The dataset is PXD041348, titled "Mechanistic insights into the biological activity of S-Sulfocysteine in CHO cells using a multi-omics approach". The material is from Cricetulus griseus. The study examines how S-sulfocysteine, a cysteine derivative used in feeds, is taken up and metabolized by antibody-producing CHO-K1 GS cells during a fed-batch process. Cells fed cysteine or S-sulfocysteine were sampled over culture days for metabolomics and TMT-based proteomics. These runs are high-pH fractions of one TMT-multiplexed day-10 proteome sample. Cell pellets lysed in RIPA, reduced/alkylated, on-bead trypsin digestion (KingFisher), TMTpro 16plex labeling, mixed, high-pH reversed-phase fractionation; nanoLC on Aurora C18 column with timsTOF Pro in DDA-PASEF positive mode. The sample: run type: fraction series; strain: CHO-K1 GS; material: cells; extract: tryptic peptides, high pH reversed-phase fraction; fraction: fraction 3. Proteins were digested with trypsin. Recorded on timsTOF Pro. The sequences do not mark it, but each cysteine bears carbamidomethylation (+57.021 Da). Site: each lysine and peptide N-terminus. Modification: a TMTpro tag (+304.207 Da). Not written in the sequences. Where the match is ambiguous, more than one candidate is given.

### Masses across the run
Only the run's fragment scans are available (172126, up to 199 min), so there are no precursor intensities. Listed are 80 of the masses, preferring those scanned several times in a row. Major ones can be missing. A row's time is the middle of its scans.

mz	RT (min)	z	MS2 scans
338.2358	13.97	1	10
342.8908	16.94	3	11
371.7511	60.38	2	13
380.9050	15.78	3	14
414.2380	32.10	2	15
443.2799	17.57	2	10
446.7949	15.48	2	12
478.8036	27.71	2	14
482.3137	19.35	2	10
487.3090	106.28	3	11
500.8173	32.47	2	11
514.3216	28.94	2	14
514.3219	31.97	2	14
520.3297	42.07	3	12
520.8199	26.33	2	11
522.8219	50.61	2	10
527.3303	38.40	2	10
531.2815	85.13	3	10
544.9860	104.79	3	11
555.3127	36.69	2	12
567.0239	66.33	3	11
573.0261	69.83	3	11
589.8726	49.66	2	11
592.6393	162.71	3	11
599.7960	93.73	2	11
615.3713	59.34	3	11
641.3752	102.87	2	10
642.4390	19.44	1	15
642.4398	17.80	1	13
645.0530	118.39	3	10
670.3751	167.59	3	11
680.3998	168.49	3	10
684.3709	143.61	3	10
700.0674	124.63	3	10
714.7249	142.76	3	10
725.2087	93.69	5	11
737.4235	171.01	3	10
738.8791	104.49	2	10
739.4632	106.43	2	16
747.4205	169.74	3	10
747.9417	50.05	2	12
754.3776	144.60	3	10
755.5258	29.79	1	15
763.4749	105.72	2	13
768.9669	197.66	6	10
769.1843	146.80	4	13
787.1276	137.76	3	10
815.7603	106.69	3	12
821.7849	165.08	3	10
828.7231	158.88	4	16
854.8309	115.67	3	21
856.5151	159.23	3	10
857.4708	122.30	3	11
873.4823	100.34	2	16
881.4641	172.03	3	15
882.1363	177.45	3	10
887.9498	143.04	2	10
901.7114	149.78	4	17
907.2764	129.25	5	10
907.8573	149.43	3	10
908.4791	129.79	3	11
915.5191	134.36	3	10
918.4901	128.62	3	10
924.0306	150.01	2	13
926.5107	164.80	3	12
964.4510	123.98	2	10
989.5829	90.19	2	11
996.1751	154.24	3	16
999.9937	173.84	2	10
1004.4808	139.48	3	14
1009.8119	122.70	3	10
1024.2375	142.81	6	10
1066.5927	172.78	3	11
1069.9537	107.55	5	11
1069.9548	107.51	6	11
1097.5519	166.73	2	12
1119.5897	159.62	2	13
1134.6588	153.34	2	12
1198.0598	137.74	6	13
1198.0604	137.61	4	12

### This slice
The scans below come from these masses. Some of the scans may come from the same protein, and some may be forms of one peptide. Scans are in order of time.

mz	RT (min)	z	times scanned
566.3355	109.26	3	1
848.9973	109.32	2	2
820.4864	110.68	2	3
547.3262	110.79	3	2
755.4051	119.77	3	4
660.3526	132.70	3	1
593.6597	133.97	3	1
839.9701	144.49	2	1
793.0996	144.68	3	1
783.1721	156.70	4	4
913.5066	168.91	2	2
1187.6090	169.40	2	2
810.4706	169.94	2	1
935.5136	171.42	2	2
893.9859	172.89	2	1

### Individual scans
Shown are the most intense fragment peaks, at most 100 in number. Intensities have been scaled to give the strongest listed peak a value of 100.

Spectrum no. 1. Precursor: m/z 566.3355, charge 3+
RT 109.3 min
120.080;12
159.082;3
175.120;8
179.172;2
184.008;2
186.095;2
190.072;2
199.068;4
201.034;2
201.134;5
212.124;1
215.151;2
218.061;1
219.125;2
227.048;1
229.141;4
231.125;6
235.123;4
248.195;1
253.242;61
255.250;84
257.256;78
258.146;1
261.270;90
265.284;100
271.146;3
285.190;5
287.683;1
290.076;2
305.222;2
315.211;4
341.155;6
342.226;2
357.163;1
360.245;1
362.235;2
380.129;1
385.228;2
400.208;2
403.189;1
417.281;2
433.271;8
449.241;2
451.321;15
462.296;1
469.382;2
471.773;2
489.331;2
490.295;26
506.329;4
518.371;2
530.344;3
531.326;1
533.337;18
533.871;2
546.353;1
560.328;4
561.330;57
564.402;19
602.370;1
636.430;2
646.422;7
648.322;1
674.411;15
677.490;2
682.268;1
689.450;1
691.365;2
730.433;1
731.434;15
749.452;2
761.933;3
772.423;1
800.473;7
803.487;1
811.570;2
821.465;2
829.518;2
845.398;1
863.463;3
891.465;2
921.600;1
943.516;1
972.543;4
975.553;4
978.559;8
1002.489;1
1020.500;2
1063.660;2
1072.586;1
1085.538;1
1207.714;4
Assignments: 451.321 = y1+ +K | 564.402 = y2+ +L | 677.490 = y3+ +L | 1207.714 = y8+ | 362.235 = b1+ +G | 433.271 = b2+ +A | 490.295 = b3+ +G | 561.330 = b4+ +A | 674.411 = b5+ +I | 731.434 = b6+ +G | 891.465 = b7+ +C | 1020.500 = b8+ +E | 1002.489 = b8-H2O+ | 462.296 = a3+ | 533.337 = a4+ | 646.422 = a5+ | 560.328 = parent-H2O+++
Likeliest peptide: GAGAIGCELLK
Estimated confidence: confident, 99%

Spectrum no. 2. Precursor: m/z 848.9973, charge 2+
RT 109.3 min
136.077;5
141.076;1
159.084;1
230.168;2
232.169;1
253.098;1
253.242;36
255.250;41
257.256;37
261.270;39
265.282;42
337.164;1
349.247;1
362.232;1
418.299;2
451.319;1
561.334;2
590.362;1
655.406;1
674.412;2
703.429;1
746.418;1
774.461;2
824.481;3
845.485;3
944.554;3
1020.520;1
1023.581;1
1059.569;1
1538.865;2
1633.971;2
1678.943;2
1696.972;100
Same neutral mass as scan 1, at another charge and at about the same time. Shared peaks include scan 1's b1+, b4+, b5+, b8+ and y1+.
Assignments: 451.319 = y1+ +K | 1023.581 = y6+ | 362.232 = b1+ +G | 561.334 = b4+ +AGA | 674.412 = b5+ +I | 1020.520 = b8+ +GCE
Likeliest peptide: GAGAIGCELLK
Estimated confidence: leaning, 65%

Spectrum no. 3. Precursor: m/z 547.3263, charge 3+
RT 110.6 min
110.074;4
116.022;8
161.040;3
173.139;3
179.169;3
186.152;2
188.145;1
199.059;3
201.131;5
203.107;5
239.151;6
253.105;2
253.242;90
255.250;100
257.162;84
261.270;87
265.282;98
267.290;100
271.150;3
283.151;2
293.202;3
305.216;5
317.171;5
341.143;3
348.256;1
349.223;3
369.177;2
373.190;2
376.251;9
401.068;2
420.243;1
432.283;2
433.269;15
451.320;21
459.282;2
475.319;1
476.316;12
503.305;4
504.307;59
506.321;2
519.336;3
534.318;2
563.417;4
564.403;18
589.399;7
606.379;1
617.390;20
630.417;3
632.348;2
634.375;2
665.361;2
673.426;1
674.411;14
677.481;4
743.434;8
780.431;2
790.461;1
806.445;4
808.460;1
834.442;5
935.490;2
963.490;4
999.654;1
Compared with scan 1, this peptide measures about 57.03 Da lighter. Shared peaks include that scan's y1+, y2+ and y3+. Shifted by that mass: that scan's b2+ to 376.251 (b1+ here), b3+ to 433.269 (b2+ here), b4+ to 504.307 (b3+ here), b5+ to 617.390 (b4+ here), b6+ to 674.411 (b5+ here).
Assignments: 451.320 = y1+ +K | 564.403 = y2+ +L | 677.481 = y3+ +L | 376.251 = b1+ +A | 433.269 = b2+ +G | 504.307 = b3+ +A | 617.390 = b4+ +I | 674.411 = b5+ +G | 834.442 = b6+ +C | 963.490 = b7+ +E | 348.256 = a1+ | 476.316 = a3+ | 589.399 = a4+ | 806.445 = a6+ | 935.490 = a7+
Likeliest peptide: AGAIGCELLK
Estimated confidence: confident, 99%

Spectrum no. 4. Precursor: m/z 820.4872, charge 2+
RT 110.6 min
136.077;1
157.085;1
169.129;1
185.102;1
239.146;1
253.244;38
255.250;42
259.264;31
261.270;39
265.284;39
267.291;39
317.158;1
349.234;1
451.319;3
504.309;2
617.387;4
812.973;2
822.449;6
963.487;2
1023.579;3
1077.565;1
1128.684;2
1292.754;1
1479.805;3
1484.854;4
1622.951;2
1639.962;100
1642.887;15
The same neutral mass as scan 3, in a different charge state and at about the same time. Recurring here: that scan's b3+, b4+, b7+ and y1+.
Assignments: 451.319 = y1+ +K | 1023.579 = y6+ | 504.309 = b3+ +AGA | 617.387 = b4+ +I | 963.487 = b7+ +GCE | 1639.962 = parent+
Likeliest peptide: AGAIGCELLK
Estimated confidence: leaning, 65%

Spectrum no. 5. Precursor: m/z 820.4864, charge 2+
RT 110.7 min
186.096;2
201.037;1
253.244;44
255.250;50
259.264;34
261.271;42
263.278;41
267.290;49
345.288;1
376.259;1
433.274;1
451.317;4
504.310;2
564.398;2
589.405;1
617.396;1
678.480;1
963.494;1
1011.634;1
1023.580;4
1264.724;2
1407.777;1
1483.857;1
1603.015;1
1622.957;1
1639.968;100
The same neutral mass as scan 3, in a different charge state and at about the same time. Recurring here: scan 3's b1+, b2+, b3+, b4+, b7+, y1+ and y2+.
Assignments: 451.317 = y1+ +K | 564.398 = y2+ +L | 1023.580 = y6+ | 1264.724 = y9+ +GAI | 376.259 = b1+ +A | 433.274 = b2+ +G | 504.310 = b3+ +A | 617.396 = b4+ +I | 963.494 = b7+ +GCE | 1639.968 = parent+
Likeliest peptide: AGAIGCELLK
Estimated confidence: fairly confident, 90%

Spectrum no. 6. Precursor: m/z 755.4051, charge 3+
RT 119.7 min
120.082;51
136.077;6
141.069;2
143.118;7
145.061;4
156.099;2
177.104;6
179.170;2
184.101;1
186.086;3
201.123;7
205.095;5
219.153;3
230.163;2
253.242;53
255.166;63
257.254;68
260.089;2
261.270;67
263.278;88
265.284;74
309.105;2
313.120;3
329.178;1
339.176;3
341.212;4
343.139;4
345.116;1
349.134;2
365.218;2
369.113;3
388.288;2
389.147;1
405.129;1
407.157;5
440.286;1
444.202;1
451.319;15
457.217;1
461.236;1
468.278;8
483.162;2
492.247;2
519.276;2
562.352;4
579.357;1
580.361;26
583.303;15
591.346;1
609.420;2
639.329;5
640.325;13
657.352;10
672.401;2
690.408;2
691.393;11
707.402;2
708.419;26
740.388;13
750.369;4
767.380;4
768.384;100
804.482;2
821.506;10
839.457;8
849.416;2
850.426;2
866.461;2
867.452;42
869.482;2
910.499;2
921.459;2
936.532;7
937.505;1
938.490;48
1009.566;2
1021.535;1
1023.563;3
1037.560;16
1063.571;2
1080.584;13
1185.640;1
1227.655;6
Assignments: 451.319 = y1+ +K | 580.361 = y2+ +E | 708.419 = y3+ +Q | 821.506 = y4+ +L | 936.532 = y5+ +D | 1023.563 = y6+ +S | 1080.584 = y7+ +G | 1227.655 = y8+ +F | 468.278 = b1+ +Y | 583.303 = b2+ +D | 640.325 = b3+ +G | 768.384 = b4+ +Q | 867.452 = b5+ +V | 938.490 = b6+ +A | 1037.560 = b7+ +V | 562.352 = y2-H2O+ | 690.408 = y3-H2O+ | 691.393 = y3-NH3+ | 804.482 = y4-NH3+ | 750.369 = b4-H2O+ | 850.426 = b5-NH3+ | 921.459 = b6-NH3+ | 440.286 = a1+ | 740.388 = a4+ | 839.457 = a5+ | 910.499 = a6+ | 1009.566 = a7+ | 145.061 = internal GS | 177.104 = internal FG-CO | 186.086 = internal GQ | 205.095 = internal FG | 260.089 = internal GSD | 407.157 = internal FGSD | 120.082 = immonium F | 136.077 = immonium Y
Likeliest peptide: YDGQVAVFGSDLQEK
Estimated confidence: confident, 99%

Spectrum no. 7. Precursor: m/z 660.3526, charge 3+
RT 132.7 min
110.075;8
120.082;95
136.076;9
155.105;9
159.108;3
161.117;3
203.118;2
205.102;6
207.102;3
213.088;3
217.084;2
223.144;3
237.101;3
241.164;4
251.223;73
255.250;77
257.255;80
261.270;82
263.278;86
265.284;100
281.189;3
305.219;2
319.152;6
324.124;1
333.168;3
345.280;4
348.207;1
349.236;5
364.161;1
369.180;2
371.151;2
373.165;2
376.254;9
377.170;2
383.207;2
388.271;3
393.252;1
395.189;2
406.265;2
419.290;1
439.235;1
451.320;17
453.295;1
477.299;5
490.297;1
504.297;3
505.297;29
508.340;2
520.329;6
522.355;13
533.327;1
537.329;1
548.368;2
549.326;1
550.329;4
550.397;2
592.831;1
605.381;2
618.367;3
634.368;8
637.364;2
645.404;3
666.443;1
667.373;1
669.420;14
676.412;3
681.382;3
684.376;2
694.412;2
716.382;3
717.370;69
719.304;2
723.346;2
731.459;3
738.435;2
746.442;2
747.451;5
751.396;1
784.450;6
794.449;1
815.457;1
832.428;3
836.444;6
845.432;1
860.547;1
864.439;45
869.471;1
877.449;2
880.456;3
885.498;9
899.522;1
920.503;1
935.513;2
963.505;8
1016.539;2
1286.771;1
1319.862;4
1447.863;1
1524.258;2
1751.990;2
Assignments: 451.320 = y1+ +K | 522.355 = y2+ +A | 669.420 = y3+ +F | 784.450 = y4+ +D | 885.498 = y5+ +T | 1016.539 = y6+ +M | 376.254 = b1+ +A | 505.297 = b2+ +E | 717.370 = b4+ +PD | 864.439 = b5+ +F | 963.505 = b6+ +V | 477.299 = a2+ | 836.444 = a5+ | 935.513 = a6+ | 120.082 = immonium F
Likeliest peptide: AEPDFVMTDFAK
Estimated confidence: confident, 99%

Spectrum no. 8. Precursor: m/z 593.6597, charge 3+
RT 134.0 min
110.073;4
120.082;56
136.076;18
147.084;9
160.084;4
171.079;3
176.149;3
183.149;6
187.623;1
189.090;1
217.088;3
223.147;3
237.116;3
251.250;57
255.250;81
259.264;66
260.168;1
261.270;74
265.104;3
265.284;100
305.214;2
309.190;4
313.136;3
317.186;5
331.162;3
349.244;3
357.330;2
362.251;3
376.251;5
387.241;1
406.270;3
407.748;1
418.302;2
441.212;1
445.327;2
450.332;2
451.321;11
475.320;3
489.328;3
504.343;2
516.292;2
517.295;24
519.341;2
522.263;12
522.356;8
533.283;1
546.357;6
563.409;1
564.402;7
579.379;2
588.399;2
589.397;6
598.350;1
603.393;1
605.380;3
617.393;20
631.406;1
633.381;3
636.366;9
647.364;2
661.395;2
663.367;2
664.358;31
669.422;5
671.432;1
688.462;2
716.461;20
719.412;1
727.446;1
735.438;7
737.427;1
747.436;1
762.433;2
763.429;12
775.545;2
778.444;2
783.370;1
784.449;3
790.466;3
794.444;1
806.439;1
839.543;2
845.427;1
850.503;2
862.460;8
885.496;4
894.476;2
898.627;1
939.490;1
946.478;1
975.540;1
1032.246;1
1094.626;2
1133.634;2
Against scan 7, the neutral mass is about 200.08 Da lighter. The peaks in common include that scan's y1+, y2+, y3+, y4+ and y5+. Moved by the same mass: that scan's b4+ to 517.295 (b2+ here), b5+ to 664.358 (b3+ here), b6+ to 763.429 (b4+ here).
Assignments: 451.321 = y1+ +K | 522.356 = y2+ +A | 669.422 = y3+ +F | 784.449 = y4+ +D | 885.496 = y5+ +T | 517.295 = b2+ +PD | 664.358 = b3+ +F | 763.429 = b4+ +V | 894.476 = b5+ +M | 504.343 = y2-H2O+ | 636.366 = a3+ | 735.438 = a4+ | 120.082 = immonium F | 305.214 = whole tag
Likeliest peptide: PDFVMTDFAK
Estimated confidence: confident, 99%

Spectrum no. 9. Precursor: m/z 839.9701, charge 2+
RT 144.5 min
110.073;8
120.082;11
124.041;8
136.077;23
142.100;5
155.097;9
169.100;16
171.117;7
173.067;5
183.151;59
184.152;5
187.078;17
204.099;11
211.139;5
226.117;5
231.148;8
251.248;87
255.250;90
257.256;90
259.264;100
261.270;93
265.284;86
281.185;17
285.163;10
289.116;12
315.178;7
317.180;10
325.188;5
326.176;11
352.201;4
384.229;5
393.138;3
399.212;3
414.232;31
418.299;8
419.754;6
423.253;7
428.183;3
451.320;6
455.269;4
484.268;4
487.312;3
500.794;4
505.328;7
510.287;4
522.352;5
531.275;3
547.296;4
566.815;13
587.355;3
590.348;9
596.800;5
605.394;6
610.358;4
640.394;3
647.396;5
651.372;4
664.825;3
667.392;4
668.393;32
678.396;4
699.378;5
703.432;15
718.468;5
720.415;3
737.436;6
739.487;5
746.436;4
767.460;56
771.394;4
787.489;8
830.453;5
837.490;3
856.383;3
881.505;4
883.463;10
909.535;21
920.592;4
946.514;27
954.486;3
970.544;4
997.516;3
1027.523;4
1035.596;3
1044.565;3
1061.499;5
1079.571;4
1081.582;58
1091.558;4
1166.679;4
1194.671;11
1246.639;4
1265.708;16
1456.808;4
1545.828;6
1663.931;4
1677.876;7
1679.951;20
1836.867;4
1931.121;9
Assignments: 204.099 = y2+ +NA | 317.180 = y3+ +I | 414.232 = y4+ +P | 418.299 = b1+ +L | 505.328 = b2+ +S | 668.393 = b3+ +Y | 767.460 = b4+ +V | 909.535 = b6+ +AA | 1081.582 = b8+ +GD | 1194.671 = b9+ +L | 1265.708 = b10+ +A | 487.312 = b2-H2O+ | 640.394 = a3+ | 1166.679 = a9+ | 325.188 = internal PIN | 136.077 = immonium Y
Likeliest peptide: LSYVAAGDLAPINA
Estimated confidence: confident, 99%

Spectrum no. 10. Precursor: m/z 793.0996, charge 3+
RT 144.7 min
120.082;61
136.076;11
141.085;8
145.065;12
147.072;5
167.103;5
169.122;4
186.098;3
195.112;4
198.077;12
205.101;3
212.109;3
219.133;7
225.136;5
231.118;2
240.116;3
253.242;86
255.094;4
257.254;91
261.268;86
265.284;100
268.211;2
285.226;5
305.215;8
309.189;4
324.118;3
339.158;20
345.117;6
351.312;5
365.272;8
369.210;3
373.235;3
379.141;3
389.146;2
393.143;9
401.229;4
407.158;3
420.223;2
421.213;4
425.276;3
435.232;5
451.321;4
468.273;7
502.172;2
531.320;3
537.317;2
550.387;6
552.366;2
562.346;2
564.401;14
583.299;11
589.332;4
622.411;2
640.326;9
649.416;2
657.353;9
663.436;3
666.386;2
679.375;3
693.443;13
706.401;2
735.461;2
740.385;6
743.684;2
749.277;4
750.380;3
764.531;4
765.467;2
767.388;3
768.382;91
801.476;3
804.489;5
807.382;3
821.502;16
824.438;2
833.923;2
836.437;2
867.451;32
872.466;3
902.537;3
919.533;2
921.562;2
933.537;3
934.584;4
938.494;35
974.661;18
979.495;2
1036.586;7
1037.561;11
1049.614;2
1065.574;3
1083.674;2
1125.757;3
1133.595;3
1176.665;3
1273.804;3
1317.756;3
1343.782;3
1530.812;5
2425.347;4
Relative to scan 6, the neutral mass is about 113.08 Da heavier. The peaks in common include that scan's b1+, b2+, b3+, b4+, b5+, b6+ and b7+. Moved by the same mass: scan 6's y1+ to 564.401 (y2+ here), y2+ to 693.443 (y3+ here), y3+ to 821.502 (y4+ here), y4+ to 934.584 (y5+ here), y5+ to 1049.614 (y6+ here).
Assignments: 564.401 = y2+ +KL | 693.443 = y3+ +E | 821.502 = y4+ +Q | 934.584 = y5+ +L | 1049.614 = y6+ +D | 468.273 = b1+ +Y | 583.299 = b2+ +D | 640.326 = b3+ +G | 768.382 = b4+ +Q | 867.451 = b5+ +V | 938.494 = b6+ +A | 1037.561 = b7+ +V | 750.380 = b4-H2O+ | 740.385 = a4+ | 407.158 = internal FGSD | 120.082 = immonium F | 136.076 = immonium Y | 305.215 = whole tag
Likeliest peptide: YDGQVAVFGSDLQEKL
Estimated confidence: confident, 99%

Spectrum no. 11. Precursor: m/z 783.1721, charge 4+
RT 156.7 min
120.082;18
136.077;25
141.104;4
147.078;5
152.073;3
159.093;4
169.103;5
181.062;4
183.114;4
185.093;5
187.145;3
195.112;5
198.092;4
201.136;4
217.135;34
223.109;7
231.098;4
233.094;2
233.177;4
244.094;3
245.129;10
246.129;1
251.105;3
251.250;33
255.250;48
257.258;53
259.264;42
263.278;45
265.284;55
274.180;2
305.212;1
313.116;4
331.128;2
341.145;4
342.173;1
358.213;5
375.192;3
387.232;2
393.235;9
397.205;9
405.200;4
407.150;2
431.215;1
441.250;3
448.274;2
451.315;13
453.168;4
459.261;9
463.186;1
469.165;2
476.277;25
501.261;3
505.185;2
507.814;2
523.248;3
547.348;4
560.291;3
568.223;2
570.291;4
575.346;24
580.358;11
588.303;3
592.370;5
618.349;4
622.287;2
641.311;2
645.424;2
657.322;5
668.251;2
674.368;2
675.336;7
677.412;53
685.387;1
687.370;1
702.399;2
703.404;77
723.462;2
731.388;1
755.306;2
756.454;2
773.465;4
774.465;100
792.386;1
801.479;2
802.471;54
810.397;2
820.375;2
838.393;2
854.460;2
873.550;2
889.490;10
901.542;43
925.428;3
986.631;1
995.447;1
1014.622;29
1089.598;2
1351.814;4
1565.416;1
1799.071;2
Assignments: 451.315 = y1+ +K | 580.358 = y2+ +E | 677.412 = y3+ +P | 774.465 = y4+ +P | 889.490 = y5+ +D | 476.277 = b2+ +GN | 575.346 = b3+ +V | 703.404 = b4+ +Q | 802.471 = b5+ +V | 901.542 = b6+ +V | 1014.622 = b7+ +I | 756.454 = y4-H2O+ | 685.387 = b4-H2O+ | 547.348 = a3+ | 873.550 = a6+ | 986.631 = a7+ | 195.112 = internal PP | 231.098 = internal TE | 244.094 = internal QD | 245.129 = internal PF | 341.145 = internal QDP | 342.173 = internal NVQ | 358.213 = internal IPF | 431.215 = internal LTES | 459.261 = internal PFLT | 588.303 = internal PFLTE | 675.336 = internal PFLTES | 120.082 = immonium F | 136.077 = immonium Y | 305.212 = whole tag
Likeliest peptide: GNVQVVIPFLTESYSSSQDPPEK
Estimated confidence: confident, 99%

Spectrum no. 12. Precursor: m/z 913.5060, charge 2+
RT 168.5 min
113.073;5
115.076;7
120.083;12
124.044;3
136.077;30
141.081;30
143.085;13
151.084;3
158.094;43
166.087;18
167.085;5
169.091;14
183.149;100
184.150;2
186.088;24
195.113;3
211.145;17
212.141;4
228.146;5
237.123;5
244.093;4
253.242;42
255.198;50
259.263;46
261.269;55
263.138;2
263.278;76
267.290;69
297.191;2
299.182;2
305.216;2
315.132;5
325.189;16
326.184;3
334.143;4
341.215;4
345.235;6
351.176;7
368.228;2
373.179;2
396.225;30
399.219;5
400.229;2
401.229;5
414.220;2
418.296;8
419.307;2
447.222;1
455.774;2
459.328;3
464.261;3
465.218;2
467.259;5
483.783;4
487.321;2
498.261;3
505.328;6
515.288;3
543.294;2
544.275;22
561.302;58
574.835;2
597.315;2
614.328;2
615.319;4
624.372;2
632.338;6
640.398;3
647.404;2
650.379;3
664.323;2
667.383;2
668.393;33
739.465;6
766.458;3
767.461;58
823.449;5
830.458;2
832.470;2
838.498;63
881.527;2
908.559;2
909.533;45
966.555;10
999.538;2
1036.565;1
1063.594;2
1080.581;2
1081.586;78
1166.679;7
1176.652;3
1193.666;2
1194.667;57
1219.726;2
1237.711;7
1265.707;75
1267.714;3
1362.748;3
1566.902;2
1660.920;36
Relative to scan 9, the neutral mass is about 147.07 Da heavier. Shared peaks include that scan's b1+, b2+, b3+, b4+, b6+, b8+, b9+ and b10+. Moved by the same mass: scan 9's y4+ to 561.302 (y5+ here).
Assignments: 166.087 = y1+ +F | 237.123 = y2+ +A | 561.302 = y5+ +PIN | 632.338 = y6+ +A | 418.296 = b1+ +L | 505.328 = b2+ +S | 668.393 = b3+ +Y | 767.461 = b4+ +V | 838.498 = b5+ +A | 909.533 = b6+ +A | 966.555 = b7+ +G | 1081.586 = b8+ +D | 1194.667 = b9+ +L | 1265.707 = b10+ +A | 1362.748 = b11+ +P | 1660.920 = b14+ +INA | 334.143 = y3-NH3+ | 447.222 = y4-NH3+ | 544.275 = y5-NH3+ | 615.319 = y6-NH3+ | 487.321 = b2-H2O+ | 650.379 = b3-H2O+ | 1176.652 = b9-H2O+ | 640.398 = a3+ | 739.465 = a4+ | 1166.679 = a9+ | 1237.711 = a10+ | 158.094 = internal NA-CO | 183.149 = internal PI-CO | 186.088 = internal NA | 211.145 = internal PI | 244.093 = internal AGD | 263.138 = internal YV | 315.132 = internal AAGD | 325.189 = internal PIN | 396.225 = internal APIN | 120.083 = immonium F | 136.077 = immonium Y | 305.216 = whole tag | 184.150 = internal PI-CO M+1
Likeliest peptide: LSYVAAGDLAPINAF
Estimated confidence: confident, 99%

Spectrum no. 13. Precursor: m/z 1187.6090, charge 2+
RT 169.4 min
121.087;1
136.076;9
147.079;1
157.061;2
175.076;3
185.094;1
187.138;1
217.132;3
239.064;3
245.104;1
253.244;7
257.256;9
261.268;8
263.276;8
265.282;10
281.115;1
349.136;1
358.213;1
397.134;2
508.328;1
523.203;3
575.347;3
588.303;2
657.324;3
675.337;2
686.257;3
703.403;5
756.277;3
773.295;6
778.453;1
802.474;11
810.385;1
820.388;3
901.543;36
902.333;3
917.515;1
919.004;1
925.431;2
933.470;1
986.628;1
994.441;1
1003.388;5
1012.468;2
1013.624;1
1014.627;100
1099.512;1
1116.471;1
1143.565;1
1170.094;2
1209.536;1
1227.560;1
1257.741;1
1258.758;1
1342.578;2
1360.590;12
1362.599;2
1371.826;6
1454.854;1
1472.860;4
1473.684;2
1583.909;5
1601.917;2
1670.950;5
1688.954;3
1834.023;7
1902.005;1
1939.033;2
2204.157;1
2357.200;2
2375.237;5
Against scan 11, this peptide measures about 755.46 Da lighter. Shared peaks include that scan's b3+, b4+, b5+, b6+ and b7+.
Assignments: 349.136 = y3+ +SQD | 523.203 = y5+ +SS | 686.257 = y6+ +Y | 773.295 = y7+ +S | 902.333 = y8+ +E | 1003.388 = y9+ +T | 1116.471 = y10+ +L | 1360.590 = y12+ +PF | 1473.684 = y13+ +I | 575.347 = b3+ +GNV | 703.403 = b4+ +Q | 802.474 = b5+ +V | 901.543 = b6+ +V | 1014.627 = b7+ +I | 1258.758 = b9+ +PF | 1371.826 = b10+ +L | 1472.860 = b11+ +T | 1601.917 = b12+ +E | 1688.954 = b13+ +S | 1939.033 = b15+ +YS | 756.277 = y7-NH3+ | 1342.578 = y12-H2O+ | 1454.854 = b11-H2O+ | 1583.909 = b12-H2O+ | 1670.950 = b13-H2O+ | 1834.023 = b14-H2O+ | 986.628 = a7+ | 358.213 = internal IPF | 588.303 = internal PFLTE | 675.337 = internal PFLTES | 136.076 = immonium Y
Likeliest peptide: GNVQVVIPFLTESYSSSQD
Estimated confidence: confident, 99%

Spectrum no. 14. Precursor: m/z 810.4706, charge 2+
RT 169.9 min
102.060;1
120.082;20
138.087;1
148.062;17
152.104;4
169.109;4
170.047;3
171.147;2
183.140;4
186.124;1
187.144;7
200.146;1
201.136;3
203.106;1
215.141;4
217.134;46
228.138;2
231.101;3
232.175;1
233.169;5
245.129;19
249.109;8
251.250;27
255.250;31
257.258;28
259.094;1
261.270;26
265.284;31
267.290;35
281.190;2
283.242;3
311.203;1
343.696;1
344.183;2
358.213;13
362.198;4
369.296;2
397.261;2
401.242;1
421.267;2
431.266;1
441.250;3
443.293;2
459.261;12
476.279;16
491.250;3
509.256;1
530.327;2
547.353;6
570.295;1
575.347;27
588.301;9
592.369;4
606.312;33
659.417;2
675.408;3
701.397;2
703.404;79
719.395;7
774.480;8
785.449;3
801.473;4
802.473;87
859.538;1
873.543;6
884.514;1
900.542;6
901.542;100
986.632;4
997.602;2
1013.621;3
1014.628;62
Relative to scan 13, this peptide measures about 754.28 Da lighter. Shared peaks include scan 13's b3+, b4+, b5+, b6+ and b7+. Moved by the same mass: scan 13's y8+ to 148.062 (y1+ here), y9+ to 249.109 (y2+ here), y12+ to 606.312 (y5+ here), y13+ to 719.395 (y6+ here).
Assignments: 148.062 = y1+ +E | 249.109 = y2+ +T | 509.256 = y4+ +FL | 606.312 = y5+ +P | 719.395 = y6+ +I | 476.279 = b2+ +GN | 575.347 = b3+ +V | 703.404 = b4+ +Q | 802.473 = b5+ +V | 901.542 = b6+ +V | 1014.628 = b7+ +I | 231.101 = y2-H2O+ | 344.183 = y3-H2O+ | 491.250 = y4-H2O+ | 588.301 = y5-H2O+ | 785.449 = b5-NH3+ | 884.514 = b6-NH3+ | 997.602 = b7-NH3+ | 547.353 = a3+ | 675.408 = a4+ | 774.480 = a5+ | 873.543 = a6+ | 986.632 = a7+ | 801.473 = parent-H2O++ | 187.144 = internal LT-CO | 215.141 = internal LT | 217.134 = internal PF-CO | 245.129 = internal PF | 358.213 = internal IPF | 459.261 = internal PFLT | 120.082 = immonium F
Likeliest peptide: GNVQVVIPFLTE
Estimated confidence: confident, 99%

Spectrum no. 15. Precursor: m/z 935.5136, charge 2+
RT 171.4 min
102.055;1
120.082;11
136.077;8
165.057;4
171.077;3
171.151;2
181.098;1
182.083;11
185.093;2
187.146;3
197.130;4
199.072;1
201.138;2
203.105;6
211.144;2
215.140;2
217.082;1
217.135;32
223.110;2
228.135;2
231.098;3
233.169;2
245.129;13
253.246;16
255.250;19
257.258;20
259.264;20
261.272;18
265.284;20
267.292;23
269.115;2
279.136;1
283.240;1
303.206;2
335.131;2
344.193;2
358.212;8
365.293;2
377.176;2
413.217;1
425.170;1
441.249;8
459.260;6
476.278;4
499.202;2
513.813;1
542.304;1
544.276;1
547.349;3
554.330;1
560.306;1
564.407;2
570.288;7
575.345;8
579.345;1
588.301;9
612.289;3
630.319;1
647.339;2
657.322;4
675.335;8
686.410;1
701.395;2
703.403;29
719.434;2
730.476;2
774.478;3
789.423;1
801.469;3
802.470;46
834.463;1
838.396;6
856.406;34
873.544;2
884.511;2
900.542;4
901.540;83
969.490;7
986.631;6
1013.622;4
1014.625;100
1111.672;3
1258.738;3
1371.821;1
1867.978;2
Relative to scan 14, the neutral mass is about 250.09 Da heavier. Shared peaks include that scan's b2+, b3+, b4+, b5+, b6+ and b7+. Moved by the same mass: scan 14's y2+ to 499.202 (y4+ here), y5+ to 856.406 (y7+ here), y6+ to 969.490 (y8+ here).
Assignments: 182.083 = y1+ +Y | 269.115 = y2+ +S | 499.202 = y4+ +TE | 612.289 = y5+ +L | 856.406 = y7+ +PF | 969.490 = y8+ +I | 476.278 = b2+ +GN | 575.345 = b3+ +V | 703.403 = b4+ +Q | 802.470 = b5+ +V | 901.540 = b6+ +V | 1014.625 = b7+ +I | 1111.672 = b8+ +P | 1258.738 = b9+ +F | 1371.821 = b10+ +L | 838.396 = y7-H2O+ | 884.511 = b6-NH3+ | 547.349 = a3+ | 774.478 = a5+ | 873.544 = a6+ | 986.631 = a7+ | 197.130 = internal LT-H2O | 199.072 = internal ES-H2O | 211.144 = internal IP | 215.140 = internal LT | 217.082 = internal ES | 217.135 = internal PF-CO | 228.135 = internal VQ | 231.098 = internal TE | 245.129 = internal PF | 358.212 = internal IPF | 459.260 = internal PFLT | 588.301 = internal PFLTE | 675.335 = internal PFLTES | 102.055 = immonium E | 120.082 = immonium F | 136.077 = immonium Y
Likeliest peptide: GNVQVVIPFLTESY
Estimated confidence: confident, 99%

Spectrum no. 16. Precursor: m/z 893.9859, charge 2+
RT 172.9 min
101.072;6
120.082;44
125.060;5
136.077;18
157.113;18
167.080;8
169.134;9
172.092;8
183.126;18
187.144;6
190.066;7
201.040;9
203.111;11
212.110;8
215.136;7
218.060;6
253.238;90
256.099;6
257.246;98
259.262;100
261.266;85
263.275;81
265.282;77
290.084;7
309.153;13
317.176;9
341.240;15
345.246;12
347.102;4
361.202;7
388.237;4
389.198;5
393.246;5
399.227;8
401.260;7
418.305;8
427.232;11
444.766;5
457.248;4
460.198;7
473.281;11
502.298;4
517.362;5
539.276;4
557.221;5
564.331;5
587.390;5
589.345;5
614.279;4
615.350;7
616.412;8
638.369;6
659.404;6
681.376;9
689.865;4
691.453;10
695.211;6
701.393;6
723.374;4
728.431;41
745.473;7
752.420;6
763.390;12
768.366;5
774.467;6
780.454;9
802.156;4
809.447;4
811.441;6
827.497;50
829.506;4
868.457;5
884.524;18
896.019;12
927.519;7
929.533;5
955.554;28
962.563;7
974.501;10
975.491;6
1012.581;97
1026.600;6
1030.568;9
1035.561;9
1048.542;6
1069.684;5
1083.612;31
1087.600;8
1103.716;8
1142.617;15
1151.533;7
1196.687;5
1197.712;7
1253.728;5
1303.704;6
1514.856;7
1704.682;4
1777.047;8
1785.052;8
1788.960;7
Assignments: 615.350 = b2+ +YF | 728.431 = b3+ +L | 827.497 = b4+ +V | 884.524 = b5+ +G | 955.554 = b6+ +A | 1012.581 = b7+ +G | 1083.612 = b8+ +A | 1196.687 = b9+ +I | 1253.728 = b10+ +G | 347.102 = internal GCE | 120.082 = immonium F | 136.077 = immonium Y
Likeliest peptide: YFLVGAGAIGCELL
Estimated confidence: confident, 99%

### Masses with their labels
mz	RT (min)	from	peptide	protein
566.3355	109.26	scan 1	GAGAIGCELLK	Uba1
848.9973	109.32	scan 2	GAGAIGCELLK (uncertain)	Uba1, if the peptide is right
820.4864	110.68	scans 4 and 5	AGAIGCELLK	Uba1
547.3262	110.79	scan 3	AGAIGCELLK	Uba1
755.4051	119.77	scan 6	YDGQVAVFGSDLQEK	Uba1
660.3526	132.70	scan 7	AEPDFVMTDFAK	Uba1
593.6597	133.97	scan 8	PDFVMTDFAK	Uba1
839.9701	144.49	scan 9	LSYVAAGDLAPINA	Uba1
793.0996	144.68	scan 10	YDGQVAVFGSDLQEKL	Uba1
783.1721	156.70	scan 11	GNVQVVIPFLTESYSSSQDPPEK	Uba1
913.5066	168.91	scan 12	LSYVAAGDLAPINAF	Uba1
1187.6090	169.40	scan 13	GNVQVVIPFLTESYSSSQD	Uba1
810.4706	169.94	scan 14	GNVQVVIPFLTE	Uba1
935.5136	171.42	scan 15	GNVQVVIPFLTESY	Uba1
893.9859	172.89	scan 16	YFLVGAGAIGCELL	Uba1

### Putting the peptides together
- Scans 1, 3, 5, 6, 7, 8, 9, 10, 11, 12, 13, 14, 15 and 16: 13 peptides of Ubiquitin-like modifier-activating enzyme 1 (Uba1, G3IBG3). These scans cover residues 311-322, 386-400, 451-466, 471-485 and 605-627 of its 1058 residues. Scans 2 and 4 may belong here too.